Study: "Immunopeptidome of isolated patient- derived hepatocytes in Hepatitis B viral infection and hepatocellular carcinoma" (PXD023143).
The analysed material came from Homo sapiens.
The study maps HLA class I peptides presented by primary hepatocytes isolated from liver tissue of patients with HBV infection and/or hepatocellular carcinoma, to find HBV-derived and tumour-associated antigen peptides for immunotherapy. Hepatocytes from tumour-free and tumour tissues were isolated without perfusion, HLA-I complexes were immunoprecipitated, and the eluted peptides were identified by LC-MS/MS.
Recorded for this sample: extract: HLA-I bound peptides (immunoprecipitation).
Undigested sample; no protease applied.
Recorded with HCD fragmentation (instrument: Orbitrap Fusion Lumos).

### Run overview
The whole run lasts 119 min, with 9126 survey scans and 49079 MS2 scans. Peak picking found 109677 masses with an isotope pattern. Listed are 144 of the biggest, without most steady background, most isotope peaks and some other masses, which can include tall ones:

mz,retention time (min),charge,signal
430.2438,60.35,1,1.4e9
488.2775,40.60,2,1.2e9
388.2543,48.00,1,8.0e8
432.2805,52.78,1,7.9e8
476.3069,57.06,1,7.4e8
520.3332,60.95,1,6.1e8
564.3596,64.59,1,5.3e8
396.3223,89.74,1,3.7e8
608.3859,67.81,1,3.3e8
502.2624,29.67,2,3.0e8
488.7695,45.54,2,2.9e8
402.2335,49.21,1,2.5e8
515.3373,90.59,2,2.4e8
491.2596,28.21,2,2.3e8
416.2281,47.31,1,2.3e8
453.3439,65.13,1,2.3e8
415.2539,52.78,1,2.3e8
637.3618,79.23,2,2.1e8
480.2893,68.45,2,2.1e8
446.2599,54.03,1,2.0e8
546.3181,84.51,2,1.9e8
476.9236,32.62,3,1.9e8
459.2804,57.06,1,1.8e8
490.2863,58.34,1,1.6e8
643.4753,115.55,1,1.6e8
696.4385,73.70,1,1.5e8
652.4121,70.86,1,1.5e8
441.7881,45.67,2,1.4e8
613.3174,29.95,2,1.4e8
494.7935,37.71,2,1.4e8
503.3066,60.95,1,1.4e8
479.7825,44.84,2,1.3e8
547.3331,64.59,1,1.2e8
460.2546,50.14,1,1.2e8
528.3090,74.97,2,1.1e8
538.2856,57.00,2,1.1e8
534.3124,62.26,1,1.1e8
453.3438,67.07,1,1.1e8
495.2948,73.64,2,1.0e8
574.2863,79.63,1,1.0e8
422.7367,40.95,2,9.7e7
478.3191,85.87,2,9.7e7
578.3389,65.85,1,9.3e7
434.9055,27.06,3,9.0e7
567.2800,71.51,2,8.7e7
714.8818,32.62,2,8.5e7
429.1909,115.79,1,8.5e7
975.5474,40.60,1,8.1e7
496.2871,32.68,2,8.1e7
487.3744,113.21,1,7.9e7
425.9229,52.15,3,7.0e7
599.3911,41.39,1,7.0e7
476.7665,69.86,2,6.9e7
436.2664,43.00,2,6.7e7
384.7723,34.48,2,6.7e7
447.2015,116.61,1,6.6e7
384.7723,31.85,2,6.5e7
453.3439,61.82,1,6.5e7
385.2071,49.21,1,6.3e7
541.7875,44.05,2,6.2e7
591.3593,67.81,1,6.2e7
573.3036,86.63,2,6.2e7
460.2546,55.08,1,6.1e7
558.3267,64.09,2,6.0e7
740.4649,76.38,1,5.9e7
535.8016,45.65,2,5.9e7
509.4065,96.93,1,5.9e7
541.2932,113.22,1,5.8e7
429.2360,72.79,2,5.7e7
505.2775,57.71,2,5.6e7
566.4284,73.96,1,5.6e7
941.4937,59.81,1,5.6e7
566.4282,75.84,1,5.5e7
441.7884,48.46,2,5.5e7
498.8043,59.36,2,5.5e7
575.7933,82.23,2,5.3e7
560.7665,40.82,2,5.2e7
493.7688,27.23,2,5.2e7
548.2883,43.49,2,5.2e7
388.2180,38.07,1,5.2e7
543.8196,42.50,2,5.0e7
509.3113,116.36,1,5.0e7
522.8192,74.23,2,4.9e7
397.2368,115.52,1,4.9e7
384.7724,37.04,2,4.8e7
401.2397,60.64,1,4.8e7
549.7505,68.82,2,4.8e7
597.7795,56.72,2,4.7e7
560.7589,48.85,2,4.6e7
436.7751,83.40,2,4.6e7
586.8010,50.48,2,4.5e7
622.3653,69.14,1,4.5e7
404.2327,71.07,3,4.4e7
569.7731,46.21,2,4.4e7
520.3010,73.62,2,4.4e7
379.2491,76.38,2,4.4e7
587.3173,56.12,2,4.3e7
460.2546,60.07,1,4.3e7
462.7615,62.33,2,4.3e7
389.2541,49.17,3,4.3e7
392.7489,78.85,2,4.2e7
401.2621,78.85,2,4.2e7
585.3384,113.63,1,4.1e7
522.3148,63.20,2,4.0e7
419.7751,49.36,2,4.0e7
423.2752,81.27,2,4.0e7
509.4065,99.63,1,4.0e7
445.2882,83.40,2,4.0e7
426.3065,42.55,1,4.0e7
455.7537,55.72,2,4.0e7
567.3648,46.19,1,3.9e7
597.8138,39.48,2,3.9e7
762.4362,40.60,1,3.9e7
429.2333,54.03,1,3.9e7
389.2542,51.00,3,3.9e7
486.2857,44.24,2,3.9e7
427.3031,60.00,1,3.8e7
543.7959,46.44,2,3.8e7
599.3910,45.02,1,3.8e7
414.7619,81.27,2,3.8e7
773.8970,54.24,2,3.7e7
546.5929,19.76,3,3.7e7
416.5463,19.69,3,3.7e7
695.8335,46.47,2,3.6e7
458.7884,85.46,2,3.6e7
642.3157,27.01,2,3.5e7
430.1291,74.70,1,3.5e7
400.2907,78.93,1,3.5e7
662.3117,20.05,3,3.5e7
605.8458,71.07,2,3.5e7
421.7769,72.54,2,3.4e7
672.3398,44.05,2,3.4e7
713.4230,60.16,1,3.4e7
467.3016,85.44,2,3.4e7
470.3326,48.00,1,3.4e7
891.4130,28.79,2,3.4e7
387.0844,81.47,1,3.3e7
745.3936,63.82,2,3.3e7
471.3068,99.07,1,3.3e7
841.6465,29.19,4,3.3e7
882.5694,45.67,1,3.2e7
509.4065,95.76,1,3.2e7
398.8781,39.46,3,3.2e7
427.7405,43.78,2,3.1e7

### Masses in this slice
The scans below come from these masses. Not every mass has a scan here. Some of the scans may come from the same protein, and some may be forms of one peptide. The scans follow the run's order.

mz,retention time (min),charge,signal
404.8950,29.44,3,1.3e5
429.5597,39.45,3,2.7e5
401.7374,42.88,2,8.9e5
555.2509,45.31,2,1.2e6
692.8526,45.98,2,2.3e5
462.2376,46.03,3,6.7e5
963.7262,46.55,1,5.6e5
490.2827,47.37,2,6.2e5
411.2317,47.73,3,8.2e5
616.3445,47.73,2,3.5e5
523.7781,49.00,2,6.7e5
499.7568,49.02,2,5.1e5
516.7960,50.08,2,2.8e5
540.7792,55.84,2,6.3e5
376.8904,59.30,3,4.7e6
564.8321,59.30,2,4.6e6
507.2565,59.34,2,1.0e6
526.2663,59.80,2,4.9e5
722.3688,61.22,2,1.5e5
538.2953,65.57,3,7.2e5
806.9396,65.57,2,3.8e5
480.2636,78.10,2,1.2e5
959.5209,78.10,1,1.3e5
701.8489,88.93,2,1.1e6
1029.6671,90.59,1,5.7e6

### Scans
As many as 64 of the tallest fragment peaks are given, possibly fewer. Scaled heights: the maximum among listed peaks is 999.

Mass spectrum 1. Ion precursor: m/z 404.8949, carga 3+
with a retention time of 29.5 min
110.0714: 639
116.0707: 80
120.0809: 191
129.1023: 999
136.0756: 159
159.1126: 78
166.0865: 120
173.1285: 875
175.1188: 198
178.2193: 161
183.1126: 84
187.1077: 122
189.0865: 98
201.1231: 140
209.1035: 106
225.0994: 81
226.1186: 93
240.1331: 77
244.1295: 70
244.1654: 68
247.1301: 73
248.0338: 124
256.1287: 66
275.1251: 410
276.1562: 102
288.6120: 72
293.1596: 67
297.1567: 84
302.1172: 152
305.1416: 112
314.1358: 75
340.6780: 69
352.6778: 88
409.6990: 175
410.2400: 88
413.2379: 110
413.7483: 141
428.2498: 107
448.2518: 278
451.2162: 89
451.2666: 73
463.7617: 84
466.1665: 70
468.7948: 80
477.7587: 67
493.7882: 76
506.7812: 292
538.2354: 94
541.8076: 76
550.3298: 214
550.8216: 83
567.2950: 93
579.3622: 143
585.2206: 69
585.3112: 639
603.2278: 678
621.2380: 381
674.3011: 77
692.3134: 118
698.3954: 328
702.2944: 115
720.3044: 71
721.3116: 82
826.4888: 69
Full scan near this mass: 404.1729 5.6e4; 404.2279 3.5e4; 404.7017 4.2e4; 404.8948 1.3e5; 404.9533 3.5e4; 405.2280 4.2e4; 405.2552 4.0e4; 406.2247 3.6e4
Peak assignments: 175.12 is y1, 448.25 is y4, 585.31 is y5, 293.16 is y5++, 698.40 is y6, 826.49 is y7, 413.75 is y7++, 506.78 is y9++, 201.12 is b2, 567.30 is y5-H2O, 183.11 is b2-H2O, 173.13 is a2, 244.17 is a3, 428.25 is internal ADKI, 110.07 is immonium H
Sequence: TVADKIHSVSR
Certainty: 0.99
From: Dual specificity protein phosphatase 14 (DUSP14, O95147)

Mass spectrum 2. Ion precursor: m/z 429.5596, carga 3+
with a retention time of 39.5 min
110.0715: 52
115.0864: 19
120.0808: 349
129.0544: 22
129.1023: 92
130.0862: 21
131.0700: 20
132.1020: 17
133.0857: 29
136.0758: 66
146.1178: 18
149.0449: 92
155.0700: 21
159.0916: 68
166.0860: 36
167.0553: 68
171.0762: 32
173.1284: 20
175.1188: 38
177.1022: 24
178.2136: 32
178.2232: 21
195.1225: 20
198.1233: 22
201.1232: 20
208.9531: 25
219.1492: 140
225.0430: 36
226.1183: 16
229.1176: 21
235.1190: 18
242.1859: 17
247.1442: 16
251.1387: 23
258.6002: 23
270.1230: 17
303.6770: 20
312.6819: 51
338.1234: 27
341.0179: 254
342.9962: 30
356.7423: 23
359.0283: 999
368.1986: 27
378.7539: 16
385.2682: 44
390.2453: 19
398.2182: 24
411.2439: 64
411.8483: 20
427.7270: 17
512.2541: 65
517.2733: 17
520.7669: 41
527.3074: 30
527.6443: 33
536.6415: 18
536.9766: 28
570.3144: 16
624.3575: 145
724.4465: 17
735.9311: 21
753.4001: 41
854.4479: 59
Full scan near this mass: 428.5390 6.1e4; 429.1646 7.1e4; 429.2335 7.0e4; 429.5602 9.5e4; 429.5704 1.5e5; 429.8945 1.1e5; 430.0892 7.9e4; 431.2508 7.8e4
Peak assignments: 175.12 is y1, 390.25 is y3, 527.31 is y4, 624.36 is y5, 312.68 is y5++, 753.40 is y6, 854.45 is y7, 427.73 is y7++, 520.77 is y8++, 247.14 is b2, 303.68 is y5-H2O++, 368.20 is y6-H2O++, 512.25 is y8-NH3++, 219.15 is a2, 110.07 is immonium H, 120.08 is immonium F, 159.09 is immonium W
Sequence: FVWTEPHSKR
Certainty: 0.99
From: 60S ribosomal export protein NMD3 (NMD3, Q96D46)

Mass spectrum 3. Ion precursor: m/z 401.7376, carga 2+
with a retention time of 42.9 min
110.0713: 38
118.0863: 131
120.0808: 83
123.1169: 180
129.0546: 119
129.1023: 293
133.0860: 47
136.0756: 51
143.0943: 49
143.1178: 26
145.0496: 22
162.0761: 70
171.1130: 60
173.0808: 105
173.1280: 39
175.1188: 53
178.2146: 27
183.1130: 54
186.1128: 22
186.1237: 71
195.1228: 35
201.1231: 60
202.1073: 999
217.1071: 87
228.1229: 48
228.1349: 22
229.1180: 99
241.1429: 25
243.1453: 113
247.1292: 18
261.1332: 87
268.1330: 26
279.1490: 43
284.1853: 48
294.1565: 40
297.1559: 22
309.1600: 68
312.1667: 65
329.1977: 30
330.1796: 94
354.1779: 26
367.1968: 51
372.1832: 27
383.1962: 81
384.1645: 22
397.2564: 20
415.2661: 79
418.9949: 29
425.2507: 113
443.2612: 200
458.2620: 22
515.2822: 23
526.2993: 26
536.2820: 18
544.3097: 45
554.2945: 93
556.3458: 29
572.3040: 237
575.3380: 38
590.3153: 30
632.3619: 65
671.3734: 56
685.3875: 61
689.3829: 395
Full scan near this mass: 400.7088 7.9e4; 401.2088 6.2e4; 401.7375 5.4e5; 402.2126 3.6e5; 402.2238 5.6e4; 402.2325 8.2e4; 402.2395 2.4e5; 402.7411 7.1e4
Peak assignments: 118.09 is y1, 247.13 is y2, 575.34 is y5, 632.36 is y6, 689.38 is y7, 171.11 is b2, 228.13 is b3, 443.26 is b5, 556.35 is b6, 685.39 is b7, 229.12 is y2-H2O, 671.37 is y7-H2O, 425.25 is b5-H2O, 143.12 is a2, 415.27 is a5, 243.15 is internal GGK, 330.18 is internal GGKS, 458.26 is internal KSLE
Sequence: IGGKSLEV
Certainty: 0.95
From: Transmembrane protein 263 (TMEM263, Q8WUH6)

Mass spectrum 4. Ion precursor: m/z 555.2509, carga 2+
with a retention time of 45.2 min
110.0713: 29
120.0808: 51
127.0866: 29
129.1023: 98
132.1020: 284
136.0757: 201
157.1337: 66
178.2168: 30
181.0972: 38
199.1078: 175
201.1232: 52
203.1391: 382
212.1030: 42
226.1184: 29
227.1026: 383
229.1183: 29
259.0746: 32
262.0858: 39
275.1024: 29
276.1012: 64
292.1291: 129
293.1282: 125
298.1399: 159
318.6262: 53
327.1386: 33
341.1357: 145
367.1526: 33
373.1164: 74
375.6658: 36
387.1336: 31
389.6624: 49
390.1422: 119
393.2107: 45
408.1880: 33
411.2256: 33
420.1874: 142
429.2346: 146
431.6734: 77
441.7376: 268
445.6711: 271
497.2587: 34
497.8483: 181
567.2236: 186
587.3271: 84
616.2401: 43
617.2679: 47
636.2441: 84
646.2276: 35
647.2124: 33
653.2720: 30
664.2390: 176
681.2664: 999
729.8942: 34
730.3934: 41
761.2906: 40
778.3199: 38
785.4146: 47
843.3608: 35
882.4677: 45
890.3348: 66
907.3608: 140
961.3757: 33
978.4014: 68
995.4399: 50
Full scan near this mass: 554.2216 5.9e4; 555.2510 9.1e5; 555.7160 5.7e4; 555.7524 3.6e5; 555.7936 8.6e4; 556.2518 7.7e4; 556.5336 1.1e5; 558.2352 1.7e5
Peak assignments: 132.10 is y1, 203.14 is y2, 429.23 is y4, 292.13 is b2, 420.19 is b3, 567.22 is b4, 681.27 is b5, 778.32 is b6, 907.36 is b7, 978.40 is b8, 411.23 is y4-H2O, 275.10 is b2-NH3, 617.27 is b5-CH4SO, 664.24 is b5-NH3, 761.29 is b6-NH3, 843.36 is b7-CH4SO, 890.33 is b7-NH3, 961.38 is b8-NH3, 653.27 is a5, 199.11 is internal PE-CO, 212.10 is internal NP, 227.10 is internal PE, 262.09 is internal M[Oxidation]N, 276.10 is internal QM[Oxidation], 298.14 is internal PEA, 390.14 is internal QM[Oxidation]N, 136.08 is immonium Y
Sequence: YQQM[Oxidation]NPEAL
Certainty: 0.99
From: Transcription factor MafB (MAFB, Q9Y5Q3)

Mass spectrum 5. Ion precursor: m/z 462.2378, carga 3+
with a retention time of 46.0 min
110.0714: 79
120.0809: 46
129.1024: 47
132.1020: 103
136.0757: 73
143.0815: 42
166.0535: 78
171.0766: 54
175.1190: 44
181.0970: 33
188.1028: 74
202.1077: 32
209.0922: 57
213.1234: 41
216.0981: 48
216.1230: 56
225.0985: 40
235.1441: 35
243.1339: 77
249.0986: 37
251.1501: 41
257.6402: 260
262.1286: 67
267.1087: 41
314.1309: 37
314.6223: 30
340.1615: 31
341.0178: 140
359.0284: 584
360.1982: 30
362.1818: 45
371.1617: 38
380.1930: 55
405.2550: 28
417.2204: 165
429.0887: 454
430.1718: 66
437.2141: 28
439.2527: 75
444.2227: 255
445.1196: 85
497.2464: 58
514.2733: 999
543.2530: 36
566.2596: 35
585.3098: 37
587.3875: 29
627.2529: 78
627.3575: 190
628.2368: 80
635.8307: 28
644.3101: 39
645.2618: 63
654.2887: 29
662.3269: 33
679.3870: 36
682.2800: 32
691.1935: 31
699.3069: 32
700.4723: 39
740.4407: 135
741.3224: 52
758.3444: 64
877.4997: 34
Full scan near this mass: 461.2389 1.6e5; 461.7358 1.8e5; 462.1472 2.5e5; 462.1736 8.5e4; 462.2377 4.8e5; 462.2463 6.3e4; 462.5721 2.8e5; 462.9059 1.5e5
Peak assignments: 175.12 is y1, 360.20 is y3, 417.22 is y4, 514.27 is y5, 257.64 is y5++, 627.36 is y6, 740.44 is y7, 877.50 is y8, 439.25 is y8++, 585.31 is y10++, 635.83 is y11++, 216.10 is b2, 645.26 is b5, 758.34 is b6, 497.25 is y5-NH3, 627.25 is b5-H2O, 628.24 is b5-NH3, 314.13 is b5-H2O++, 314.62 is b5-NH3++, 741.32 is b6-NH3, 371.16 is b6-NH3++, 188.10 is a2, 249.10 is internal EH-H2O, 251.15 is internal HL, 267.11 is internal EH, 340.16 is internal PGNA, 362.18 is internal EHL-H2O, 380.19 is internal EHL, 430.17 is internal YEH, 543.25 is internal YEHL, 110.07 is immonium H, 136.08 is immonium Y
Sequence: NTYEHLLPGNAR
Certainty: 0.99
From: All-trans-retinol 13,14-reductase (RETSAT, Q6NUM9)

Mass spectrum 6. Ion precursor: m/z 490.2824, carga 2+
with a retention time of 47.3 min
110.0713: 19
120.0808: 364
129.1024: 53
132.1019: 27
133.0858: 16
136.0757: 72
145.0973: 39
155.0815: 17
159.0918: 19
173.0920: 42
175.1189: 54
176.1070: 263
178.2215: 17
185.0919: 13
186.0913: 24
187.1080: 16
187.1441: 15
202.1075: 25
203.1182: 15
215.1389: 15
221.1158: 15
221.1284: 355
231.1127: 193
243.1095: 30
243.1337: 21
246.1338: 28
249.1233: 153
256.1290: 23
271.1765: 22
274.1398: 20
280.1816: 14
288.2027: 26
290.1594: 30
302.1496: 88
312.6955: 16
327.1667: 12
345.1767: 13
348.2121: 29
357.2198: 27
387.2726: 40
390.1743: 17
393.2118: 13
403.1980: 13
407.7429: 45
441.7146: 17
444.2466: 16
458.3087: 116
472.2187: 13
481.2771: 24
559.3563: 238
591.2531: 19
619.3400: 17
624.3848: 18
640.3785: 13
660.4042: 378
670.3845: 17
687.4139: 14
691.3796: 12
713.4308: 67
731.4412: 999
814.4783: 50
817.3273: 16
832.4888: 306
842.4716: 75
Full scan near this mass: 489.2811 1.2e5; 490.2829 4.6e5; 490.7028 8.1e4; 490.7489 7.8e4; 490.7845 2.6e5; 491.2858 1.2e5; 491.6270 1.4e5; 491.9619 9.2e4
Peak assignments: 175.12 is y1, 288.20 is y2, 387.27 is y3, 458.31 is y4, 559.36 is y5, 280.18 is y5++, 660.40 is y6, 731.44 is y7, 832.49 is y8, 249.12 is b2, 271.18 is y2-NH3, 713.43 is y7-H2O, 357.22 is y7-H2O++, 814.48 is y8-H2O, 407.74 is y8-H2O++, 231.11 is b2-H2O, 302.15 is b3-H2O, 403.20 is b4-H2O, 221.13 is a2, 481.28 is p-H2O++, 145.10 is internal TA-CO, 155.08 is internal TA-H2O, 173.09 is internal TA, 256.13 is internal TAT-H2O, 274.14 is internal TAT, 345.18 is internal ATTA, 120.08 is immonium F
Sequence: FTATTAVIR
Certainty: 0.99
From: Syndecan-3 (SDC3, O75056)

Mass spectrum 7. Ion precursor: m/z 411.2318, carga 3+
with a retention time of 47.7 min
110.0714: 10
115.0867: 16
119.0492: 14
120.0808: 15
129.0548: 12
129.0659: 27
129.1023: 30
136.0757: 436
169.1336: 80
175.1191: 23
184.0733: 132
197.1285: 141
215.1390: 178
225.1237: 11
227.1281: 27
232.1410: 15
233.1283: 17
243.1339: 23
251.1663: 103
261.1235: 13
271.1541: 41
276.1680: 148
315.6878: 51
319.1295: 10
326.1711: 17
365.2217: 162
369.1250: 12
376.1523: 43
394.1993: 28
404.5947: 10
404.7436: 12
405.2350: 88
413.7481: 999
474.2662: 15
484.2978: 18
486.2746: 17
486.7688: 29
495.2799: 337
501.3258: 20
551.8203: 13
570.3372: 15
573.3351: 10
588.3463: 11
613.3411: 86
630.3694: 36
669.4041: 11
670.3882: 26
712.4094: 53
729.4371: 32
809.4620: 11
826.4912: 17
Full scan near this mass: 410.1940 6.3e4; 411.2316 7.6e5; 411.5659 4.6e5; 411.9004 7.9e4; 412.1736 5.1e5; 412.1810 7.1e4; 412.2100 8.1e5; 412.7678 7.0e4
Peak assignments: 175.12 is y1, 232.14 is y2, 501.33 is y4, 251.17 is y4++, 630.37 is y5, 315.69 is y5++, 729.44 is y6, 365.22 is y6++, 826.49 is y7, 413.75 is y7++, 276.17 is y7+++, 495.28 is y8++, 551.82 is y9++, 243.13 is b2, 484.30 is y4-NH3, 613.34 is y5-NH3, 712.41 is y6-NH3, 809.46 is y7-NH3, 404.74 is y7-H2O++, 486.27 is y8-H2O++, 486.77 is y8-NH3++, 225.12 is b2-H2O, 215.14 is a2, 169.13 is internal PV-CO, 197.13 is internal PV, 233.13 is internal YP-CO, 261.12 is internal YP, 326.17 is internal PVE, 136.08 is immonium Y
Sequence: EIYPVEIRGR
Certainty: 0.99
From: Solute carrier family 2, facilitated glucose transporter member 10 (SLC2A10, O95528)

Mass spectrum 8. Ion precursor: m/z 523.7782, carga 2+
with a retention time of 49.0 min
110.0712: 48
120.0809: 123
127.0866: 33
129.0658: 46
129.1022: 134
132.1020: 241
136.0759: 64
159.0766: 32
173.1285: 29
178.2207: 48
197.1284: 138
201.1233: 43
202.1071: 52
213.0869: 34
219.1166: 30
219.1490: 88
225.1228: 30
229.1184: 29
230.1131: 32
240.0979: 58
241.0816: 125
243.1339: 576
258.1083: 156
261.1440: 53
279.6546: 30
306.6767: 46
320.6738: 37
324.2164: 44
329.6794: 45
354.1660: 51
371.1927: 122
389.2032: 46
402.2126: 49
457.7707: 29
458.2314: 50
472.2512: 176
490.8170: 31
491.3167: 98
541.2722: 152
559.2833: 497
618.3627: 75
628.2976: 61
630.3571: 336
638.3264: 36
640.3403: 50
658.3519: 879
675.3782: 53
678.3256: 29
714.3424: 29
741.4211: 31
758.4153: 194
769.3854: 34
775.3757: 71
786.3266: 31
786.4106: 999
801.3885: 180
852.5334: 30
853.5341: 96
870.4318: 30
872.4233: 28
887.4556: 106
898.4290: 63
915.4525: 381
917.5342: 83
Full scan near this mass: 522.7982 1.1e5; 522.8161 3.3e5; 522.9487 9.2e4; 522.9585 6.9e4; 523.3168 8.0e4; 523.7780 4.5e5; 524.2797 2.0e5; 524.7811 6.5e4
Peak assignments: 132.10 is y1, 261.14 is y2, 389.20 is y3, 472.25 is b4, 559.28 is b5, 658.35 is b6, 329.68 is b6++, 786.41 is b7, 915.45 is b8, 458.23 is b8++, 243.13 is y2-H2O, 371.19 is y3-H2O, 541.27 is b5-H2O, 640.34 is b6-H2O, 320.67 is b6-H2O++, 769.39 is b7-NH3, 898.43 is b8-NH3, 630.36 is a6, 758.42 is a7, 887.46 is a8, 173.13 is internal SL-CO, 201.12 is internal SL, 229.12 is internal LD, 230.11 is internal QE-CO, 240.10 is internal QE-H2O, 258.11 is internal QE
Sequence: RSLDSVQEL
Certainty: 0.99
From: Bridge-like lipid transfer protein family member 2 (BLTP2, Q14667)

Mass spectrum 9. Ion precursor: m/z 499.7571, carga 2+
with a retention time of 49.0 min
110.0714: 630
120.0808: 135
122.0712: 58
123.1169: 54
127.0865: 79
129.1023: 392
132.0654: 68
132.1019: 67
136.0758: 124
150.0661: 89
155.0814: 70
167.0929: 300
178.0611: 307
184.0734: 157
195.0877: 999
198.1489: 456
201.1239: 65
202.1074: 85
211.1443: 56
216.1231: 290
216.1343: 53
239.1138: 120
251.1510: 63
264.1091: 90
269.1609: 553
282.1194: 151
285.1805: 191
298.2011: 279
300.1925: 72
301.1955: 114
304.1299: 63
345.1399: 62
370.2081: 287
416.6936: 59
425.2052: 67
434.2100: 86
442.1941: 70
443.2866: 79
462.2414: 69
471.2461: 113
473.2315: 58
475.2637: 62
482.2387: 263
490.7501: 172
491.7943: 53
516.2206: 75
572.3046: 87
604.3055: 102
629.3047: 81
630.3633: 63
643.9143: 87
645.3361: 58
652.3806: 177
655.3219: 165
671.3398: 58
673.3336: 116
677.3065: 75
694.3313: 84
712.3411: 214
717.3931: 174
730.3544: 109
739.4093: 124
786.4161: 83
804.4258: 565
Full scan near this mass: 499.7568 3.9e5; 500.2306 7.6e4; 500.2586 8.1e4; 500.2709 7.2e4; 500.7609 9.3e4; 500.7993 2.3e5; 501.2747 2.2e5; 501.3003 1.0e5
Peak assignments: 132.10 is y1, 269.16 is y2, 370.21 is y3, 630.36 is y5, 717.39 is y6, 804.43 is y7, 471.25 is y8++, 195.09 is b2, 282.12 is b3, 516.22 is b5, 629.30 is b6, 730.35 is b7, 434.21 is b8++, 251.15 is y2-H2O, 786.42 is y7-H2O, 462.24 is y8-H2O++, 264.11 is b3-H2O, 712.34 is b7-H2O, 425.21 is b8-H2O++, 167.09 is a2, 490.75 is p-H2O++, 239.11 is internal TH, 110.07 is immonium H, 120.08 is immonium F
Sequence: GHSSFITHL
Certainty: 0.99
From: Echinoderm microtubule-associated protein-like 1 (EML1, O00423) (or a close relative)

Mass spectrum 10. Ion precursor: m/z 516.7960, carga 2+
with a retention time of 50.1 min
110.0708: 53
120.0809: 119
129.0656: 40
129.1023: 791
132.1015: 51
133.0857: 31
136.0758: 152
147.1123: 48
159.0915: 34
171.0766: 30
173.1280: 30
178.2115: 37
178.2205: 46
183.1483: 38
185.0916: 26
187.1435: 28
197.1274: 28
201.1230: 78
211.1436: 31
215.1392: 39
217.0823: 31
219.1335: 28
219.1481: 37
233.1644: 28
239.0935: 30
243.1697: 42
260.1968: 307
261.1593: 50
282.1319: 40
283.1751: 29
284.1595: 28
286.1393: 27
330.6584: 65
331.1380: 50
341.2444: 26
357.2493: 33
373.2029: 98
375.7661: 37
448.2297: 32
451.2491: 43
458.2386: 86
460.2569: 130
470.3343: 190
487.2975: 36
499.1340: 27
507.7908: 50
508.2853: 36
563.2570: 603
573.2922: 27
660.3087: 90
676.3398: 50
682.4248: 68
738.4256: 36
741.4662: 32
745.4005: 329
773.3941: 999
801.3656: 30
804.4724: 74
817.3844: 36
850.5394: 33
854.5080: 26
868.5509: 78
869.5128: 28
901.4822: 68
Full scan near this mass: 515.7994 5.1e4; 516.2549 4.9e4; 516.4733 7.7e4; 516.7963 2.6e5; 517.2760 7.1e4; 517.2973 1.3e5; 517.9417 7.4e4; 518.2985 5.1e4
Peak assignments: 132.10 is y1, 260.20 is y2, 470.33 is y4, 741.47 is y6, 869.51 is y7, 448.23 is b3, 563.26 is b4, 282.13 is b4++, 660.31 is b5, 330.66 is b5++, 773.39 is b6, 901.48 is b7, 451.25 is b7++, 243.17 is y2-NH3, 745.40 is a6, 507.79 is p-H2O++, 508.29 is p-NH3++, 183.15 is internal PL-CO, 211.14 is internal PL, 136.08 is immonium Y
Sequence: YQRDPLKL
Certainty: 0.99
From: Signal transducer and activator of transcription 6 (STAT6, P42226)

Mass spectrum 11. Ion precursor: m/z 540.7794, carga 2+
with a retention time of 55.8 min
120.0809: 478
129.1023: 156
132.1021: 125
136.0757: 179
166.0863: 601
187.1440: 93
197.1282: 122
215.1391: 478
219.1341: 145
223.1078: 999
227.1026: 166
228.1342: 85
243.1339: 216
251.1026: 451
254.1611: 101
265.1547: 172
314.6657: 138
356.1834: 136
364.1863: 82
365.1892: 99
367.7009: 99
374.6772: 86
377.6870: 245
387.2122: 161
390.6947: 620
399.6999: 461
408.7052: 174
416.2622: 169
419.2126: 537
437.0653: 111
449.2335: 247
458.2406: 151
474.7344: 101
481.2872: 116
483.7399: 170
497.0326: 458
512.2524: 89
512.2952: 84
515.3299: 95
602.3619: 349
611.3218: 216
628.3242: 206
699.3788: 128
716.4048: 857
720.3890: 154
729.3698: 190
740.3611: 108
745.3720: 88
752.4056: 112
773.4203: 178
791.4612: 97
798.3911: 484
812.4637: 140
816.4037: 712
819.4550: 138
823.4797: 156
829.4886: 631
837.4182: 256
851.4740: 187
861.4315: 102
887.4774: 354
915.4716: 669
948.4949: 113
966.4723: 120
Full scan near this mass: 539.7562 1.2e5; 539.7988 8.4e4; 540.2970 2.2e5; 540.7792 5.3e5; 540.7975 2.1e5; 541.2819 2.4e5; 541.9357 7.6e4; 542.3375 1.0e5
Peak assignments: 166.09 is y1, 265.15 is y2, 254.16 is b2, 481.29 is b5, 628.32 is b6, 314.67 is b6++, 729.37 is b7, 365.19 is b7++, 816.40 is b8, 408.71 is b8++, 915.47 is b9, 458.24 is b9++, 356.18 is b7-H2O++, 752.41 is b8-CH4SO, 798.39 is b8-H2O, 399.70 is b8-H2O++, 851.47 is b9-CH4SO, 449.23 is b9-H2O++, 887.48 is a9, 228.13 is internal GLG, 120.08 is immonium F
Sequence: RPGLGM[Oxidation]TSVF
Certainty: 0.99
From: All-trans-retinol 13,14-reductase (RETSAT, Q6NUM9)

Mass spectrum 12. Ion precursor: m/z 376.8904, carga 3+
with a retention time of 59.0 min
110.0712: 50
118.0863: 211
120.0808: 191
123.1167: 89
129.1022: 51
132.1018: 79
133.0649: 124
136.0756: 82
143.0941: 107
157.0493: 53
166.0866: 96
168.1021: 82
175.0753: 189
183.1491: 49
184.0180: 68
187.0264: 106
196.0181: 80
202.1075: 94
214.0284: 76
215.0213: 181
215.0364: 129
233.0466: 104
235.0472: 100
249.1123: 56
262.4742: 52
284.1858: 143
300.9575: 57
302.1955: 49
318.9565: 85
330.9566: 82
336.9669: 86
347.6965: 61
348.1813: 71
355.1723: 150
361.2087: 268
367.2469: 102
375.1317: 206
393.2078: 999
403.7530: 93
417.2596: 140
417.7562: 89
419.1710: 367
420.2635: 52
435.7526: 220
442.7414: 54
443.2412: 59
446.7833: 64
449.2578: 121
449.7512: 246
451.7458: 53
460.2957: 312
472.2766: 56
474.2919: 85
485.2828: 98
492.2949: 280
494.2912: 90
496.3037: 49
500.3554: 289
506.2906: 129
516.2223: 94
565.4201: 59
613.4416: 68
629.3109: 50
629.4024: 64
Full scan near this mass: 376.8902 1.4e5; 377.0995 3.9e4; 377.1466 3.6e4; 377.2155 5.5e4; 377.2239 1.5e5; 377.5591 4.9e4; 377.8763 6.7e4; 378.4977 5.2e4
Peak assignments: 118.09 is y1, 500.36 is y4, 613.44 is y5, 419.17 is b3, 516.22 is b4, 629.31 is b5, 393.21 is b6++, 449.75 is b7++, 506.29 is b8++, 355.17 is b3-CH4SO, 367.25 is internal PIR
Sequence: M[Oxidation]RDPIRILV
Certainty: 0.99
From: Eukaryotic initiation factor 4A-I (EIF4A1, P60842) (or a close relative)

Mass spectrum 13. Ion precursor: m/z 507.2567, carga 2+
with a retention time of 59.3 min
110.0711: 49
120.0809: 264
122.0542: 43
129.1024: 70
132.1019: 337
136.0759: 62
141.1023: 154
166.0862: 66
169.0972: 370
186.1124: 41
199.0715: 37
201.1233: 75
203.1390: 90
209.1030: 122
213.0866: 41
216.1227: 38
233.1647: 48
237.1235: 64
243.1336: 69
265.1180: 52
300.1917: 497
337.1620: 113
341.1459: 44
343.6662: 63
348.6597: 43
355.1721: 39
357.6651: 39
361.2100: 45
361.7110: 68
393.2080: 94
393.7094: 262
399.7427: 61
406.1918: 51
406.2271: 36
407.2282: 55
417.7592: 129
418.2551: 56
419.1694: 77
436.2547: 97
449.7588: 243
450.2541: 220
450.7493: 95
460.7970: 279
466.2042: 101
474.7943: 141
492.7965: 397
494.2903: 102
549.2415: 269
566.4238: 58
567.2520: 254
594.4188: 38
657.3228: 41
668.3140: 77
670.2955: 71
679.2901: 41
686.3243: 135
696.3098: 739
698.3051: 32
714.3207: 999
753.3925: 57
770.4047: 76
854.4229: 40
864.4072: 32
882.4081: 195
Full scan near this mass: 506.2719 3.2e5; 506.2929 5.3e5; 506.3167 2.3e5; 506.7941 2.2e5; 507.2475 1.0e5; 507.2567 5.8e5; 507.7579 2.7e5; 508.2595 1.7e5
Peak assignments: 132.10 is y1, 203.14 is y2, 300.19 is y3, 209.10 is b2, 337.16 is b3, 466.20 is b4, 567.25 is b5, 714.32 is b6, 357.67 is b6++, 406.19 is b7++, 882.41 is b8, 549.24 is b5-H2O, 696.31 is b6-H2O, 348.66 is b6-H2O++, 864.41 is b8-H2O, 686.32 is a6, 141.10 is internal PA-CO, 169.10 is internal PA, 110.07 is immonium H, 120.08 is immonium F
Sequence: AHQETFPAL
Certainty: 0.99
From: Retinoic acid receptor alpha (RARA, P10276)

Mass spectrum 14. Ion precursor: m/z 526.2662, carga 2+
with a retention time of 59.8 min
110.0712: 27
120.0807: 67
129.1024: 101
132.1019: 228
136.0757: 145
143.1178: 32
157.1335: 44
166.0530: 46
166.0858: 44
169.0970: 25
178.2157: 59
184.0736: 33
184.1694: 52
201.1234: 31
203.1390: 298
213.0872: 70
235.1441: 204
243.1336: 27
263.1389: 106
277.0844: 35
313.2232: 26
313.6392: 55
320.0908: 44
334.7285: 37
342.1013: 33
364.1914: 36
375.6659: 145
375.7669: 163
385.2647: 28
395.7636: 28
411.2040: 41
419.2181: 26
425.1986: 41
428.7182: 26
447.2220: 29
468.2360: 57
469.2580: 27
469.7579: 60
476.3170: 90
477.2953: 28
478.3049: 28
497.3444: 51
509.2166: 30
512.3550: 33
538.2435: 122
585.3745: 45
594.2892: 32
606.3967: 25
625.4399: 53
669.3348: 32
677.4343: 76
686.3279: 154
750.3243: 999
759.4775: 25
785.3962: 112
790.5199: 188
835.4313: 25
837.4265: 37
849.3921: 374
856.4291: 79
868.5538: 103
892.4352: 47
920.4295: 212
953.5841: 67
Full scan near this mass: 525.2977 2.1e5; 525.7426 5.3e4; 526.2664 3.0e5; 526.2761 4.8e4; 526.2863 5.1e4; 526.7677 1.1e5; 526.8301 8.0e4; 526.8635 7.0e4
Peak assignments: 132.10 is y1, 203.14 is y2, 538.24 is b4, 750.32 is b6, 375.67 is b6++, 849.39 is b7, 425.20 is b7++, 920.43 is b8, 686.33 is b6-CH4SO, 785.40 is b7-CH4SO, 856.43 is b8-CH4SO, 892.44 is a8, 213.09 is internal PD, 120.08 is immonium F
Sequence: M[Oxidation]RFSPDVAL
Certainty: 0.85
Alternatives: none of these (prob. 0.15)
From: Syndecan-3 (SDC3, O75056)

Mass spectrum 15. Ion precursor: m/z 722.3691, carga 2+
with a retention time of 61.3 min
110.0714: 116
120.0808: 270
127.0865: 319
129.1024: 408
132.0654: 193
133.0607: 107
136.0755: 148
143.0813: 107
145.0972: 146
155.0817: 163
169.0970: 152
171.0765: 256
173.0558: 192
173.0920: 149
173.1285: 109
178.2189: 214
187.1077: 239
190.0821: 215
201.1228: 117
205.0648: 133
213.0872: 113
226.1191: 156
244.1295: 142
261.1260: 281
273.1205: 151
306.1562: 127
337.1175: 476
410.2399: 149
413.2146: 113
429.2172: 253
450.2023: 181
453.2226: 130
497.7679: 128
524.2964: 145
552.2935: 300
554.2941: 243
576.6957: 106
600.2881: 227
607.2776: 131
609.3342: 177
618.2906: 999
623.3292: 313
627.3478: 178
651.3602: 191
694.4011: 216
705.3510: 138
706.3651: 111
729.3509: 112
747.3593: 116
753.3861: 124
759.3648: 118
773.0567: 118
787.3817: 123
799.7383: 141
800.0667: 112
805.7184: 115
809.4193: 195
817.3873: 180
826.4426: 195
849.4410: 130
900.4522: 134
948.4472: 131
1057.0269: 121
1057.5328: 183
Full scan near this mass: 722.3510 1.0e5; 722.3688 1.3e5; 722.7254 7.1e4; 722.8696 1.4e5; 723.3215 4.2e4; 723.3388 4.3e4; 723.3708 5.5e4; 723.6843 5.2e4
Peak assignments: 133.06 is y1, 190.08 is y2, 337.12 is y3, 450.20 is y4, 618.29 is y6, 817.39 is y9, 173.09 is b2, 627.35 is b7, 826.44 is b10, 173.06 is y2-NH3, 273.12 is y3-CH4SO, 554.29 is y6-CH4SO, 753.39 is y9-CH4SO, 155.08 is b2-H2O, 609.33 is b7-H2O, 809.42 is b10-NH3, 145.10 is a2, 226.12 is internal GAP, 429.22 is internal PALM[Oxidation]
Sequence: TAIGGNLAGAPALM[Oxidation]GN
Certainty: 0.90
From: Delta-1-pyrroline-5-carboxylate dehydrogenase, mitochondrial (ALDH4A1, P30038)

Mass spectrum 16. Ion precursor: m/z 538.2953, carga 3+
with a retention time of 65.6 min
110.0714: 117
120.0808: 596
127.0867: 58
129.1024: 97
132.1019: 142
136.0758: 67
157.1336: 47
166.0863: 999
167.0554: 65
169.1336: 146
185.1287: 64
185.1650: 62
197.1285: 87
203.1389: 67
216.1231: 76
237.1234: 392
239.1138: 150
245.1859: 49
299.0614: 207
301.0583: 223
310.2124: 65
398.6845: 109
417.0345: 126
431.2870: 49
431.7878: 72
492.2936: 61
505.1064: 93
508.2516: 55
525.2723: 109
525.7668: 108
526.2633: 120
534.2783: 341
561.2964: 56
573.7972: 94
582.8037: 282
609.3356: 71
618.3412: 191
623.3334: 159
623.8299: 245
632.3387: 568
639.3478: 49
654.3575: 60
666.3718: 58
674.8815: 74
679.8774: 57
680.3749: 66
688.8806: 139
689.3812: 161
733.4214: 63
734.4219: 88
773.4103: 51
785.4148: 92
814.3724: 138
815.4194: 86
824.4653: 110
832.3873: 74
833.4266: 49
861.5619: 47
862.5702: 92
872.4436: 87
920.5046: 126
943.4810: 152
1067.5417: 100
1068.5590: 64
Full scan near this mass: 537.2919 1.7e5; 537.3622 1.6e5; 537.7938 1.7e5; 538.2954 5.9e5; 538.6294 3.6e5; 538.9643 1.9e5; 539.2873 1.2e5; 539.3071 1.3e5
Peak assignments: 166.09 is y1, 237.12 is y2, 239.11 is b2, 526.26 is b5, 654.36 is b6, 824.47 is b8, 1067.54 is b10, 534.28 is b10++, 582.80 is b11++, 632.34 is b12++, 688.88 is b13++, 508.25 is b5-H2O, 525.27 is b10-H2O++, 525.77 is b10-NH3++, 573.80 is b11-H2O++, 623.33 is b12-H2O++, 623.83 is b12-NH3++, 679.88 is b13-H2O++, 157.13 is internal LA-CO, 169.13 is internal PV-CO, 185.13 is internal LA, 197.13 is internal PV, 310.21 is internal PVL, 110.07 is immonium H, 120.08 is immonium F, 680.37 is b13-H2O++ 13C, 689.38 is b13++ 13C
Sequence: HTSSLKVANEPVLAF
Certainty: 0.99
From: Delta-1-pyrroline-5-carboxylate dehydrogenase, mitochondrial (ALDH4A1, P30038)

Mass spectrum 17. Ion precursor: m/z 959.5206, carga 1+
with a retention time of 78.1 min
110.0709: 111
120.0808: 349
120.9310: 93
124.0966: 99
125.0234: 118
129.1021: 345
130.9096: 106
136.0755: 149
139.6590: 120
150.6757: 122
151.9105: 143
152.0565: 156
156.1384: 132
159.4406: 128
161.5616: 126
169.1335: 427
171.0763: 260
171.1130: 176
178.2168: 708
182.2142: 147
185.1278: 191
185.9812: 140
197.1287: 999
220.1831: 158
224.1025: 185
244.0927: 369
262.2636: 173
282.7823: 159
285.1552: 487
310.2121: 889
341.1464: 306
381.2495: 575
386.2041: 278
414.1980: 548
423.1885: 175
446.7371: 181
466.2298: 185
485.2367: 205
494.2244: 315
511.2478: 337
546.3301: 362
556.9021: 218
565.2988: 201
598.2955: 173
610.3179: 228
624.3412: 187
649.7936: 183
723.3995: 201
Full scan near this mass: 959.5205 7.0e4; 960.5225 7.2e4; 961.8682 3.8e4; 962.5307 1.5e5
Peak assignments: 546.33 is y5, 171.11 is b2, 285.16 is b3, 414.20 is b4, 511.25 is b5, 610.32 is b6, 723.40 is b7, 494.22 is b5-NH3, 386.20 is a4, 310.21 is internal PVL, 341.15 is internal NEP, 381.25 is internal PVLA, 120.08 is immonium F
Sequence: VANEPVLAF
Certainty: 0.99
From: Delta-1-pyrroline-5-carboxylate dehydrogenase, mitochondrial (ALDH4A1, P30038)

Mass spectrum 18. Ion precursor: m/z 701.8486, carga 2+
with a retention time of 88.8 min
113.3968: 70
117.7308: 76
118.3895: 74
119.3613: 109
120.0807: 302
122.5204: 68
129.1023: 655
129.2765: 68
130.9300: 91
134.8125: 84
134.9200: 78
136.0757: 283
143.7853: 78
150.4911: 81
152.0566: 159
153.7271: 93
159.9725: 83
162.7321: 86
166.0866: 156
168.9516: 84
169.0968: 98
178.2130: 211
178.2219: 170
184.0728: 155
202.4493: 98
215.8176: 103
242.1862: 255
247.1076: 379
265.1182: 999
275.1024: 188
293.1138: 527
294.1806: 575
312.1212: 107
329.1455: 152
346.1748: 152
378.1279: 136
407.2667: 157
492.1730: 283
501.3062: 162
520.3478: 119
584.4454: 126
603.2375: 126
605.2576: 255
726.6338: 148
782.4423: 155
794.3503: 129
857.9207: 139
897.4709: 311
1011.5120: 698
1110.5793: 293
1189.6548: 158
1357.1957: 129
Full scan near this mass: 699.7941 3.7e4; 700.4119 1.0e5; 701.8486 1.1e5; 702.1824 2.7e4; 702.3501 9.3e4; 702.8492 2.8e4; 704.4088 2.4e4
Peak assignments: 166.09 is y1, 294.18 is y2, 407.27 is y3, 520.35 is y4, 782.44 is y6, 897.47 is y7, 1011.51 is y8, 1110.58 is y9, 293.11 is b2, 275.10 is b2-H2O, 603.24 is b5-H2O, 265.12 is a2, 242.19 is internal LK, 329.15 is internal VND, 378.13 is internal DFD, 492.17 is internal NDFD, 120.08 is immonium F, 136.08 is immonium Y
Sequence: EYVNDFDLLKF
Certainty: 0.99
From: Transcription factor MafB (MAFB, Q9Y5Q3)

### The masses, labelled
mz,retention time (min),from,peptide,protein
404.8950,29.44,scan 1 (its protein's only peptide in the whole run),TVADKIHSVSR,DUSP14 (rests on one peptide)
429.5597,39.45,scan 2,FVWTEPHSKR,NMD3
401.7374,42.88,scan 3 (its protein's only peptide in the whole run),IGGKSLEV,TMEM263 (rests on one peptide)
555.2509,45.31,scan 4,YQQM[Oxidation]NPEAL,MAFB
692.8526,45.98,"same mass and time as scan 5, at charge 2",NTYEHLLPGNAR,RETSAT
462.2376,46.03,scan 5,NTYEHLLPGNAR,RETSAT
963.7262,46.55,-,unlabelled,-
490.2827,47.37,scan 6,FTATTAVIR,SDC3
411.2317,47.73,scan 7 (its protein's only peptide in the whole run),EIYPVEIRGR,SLC2A10 (rests on one peptide)
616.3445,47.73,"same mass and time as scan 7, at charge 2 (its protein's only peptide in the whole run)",EIYPVEIRGR,SLC2A10 (rests on one peptide)
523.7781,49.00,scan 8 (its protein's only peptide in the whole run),RSLDSVQEL,BLTP2 (rests on one peptide)
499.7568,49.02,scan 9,GHSSFITHL,EML1 (or a close relative)
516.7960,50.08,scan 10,YQRDPLKL,STAT6
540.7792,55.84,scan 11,RPGLGM[Oxidation]TSVF,RETSAT
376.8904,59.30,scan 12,M[Oxidation]RDPIRILV,EIF4A1 (or a close relative)
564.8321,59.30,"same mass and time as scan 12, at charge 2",M[Oxidation]RDPIRILV,EIF4A1 (or a close relative)
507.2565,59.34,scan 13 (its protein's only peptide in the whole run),AHQETFPAL,RARA (rests on one peptide)
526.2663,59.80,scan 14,M[Oxidation]RFSPDVAL,SDC3
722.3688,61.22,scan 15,TAIGGNLAGAPALM[Oxidation]GN,ALDH4A1
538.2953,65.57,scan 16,HTSSLKVANEPVLAF,ALDH4A1
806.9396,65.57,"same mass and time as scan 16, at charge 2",HTSSLKVANEPVLAF,ALDH4A1
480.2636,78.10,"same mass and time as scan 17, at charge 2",VANEPVLAF,ALDH4A1
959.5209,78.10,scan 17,VANEPVLAF,ALDH4A1
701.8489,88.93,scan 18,EYVNDFDLLKF,MAFB
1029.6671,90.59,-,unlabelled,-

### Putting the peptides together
- Scans 4 and 18: 2 peptides of Transcription factor MafB (MAFB, Q9Y5Q3). These scans cover residues 19-29 and 92-100 of its 323 residues.
- Scans 5 and 11: 2 peptides of All-trans-retinol 13,14-reductase (RETSAT, Q6NUM9). These scans cover residues 358-369 and 382-391 of its 610 residues.
- Scans 6 and 14: 2 peptides of Syndecan-3 (SDC3, O75056). These scans cover residues 97-105 and 196-204 of its 442 residues.
- Scans 15, 16 and 17: 3 peptides of Delta-1-pyrroline-5-carboxylate dehydrogenase, mitochondrial (ALDH4A1, P30038). These scans cover residues 26-40 and 213-228 of its 563 residues.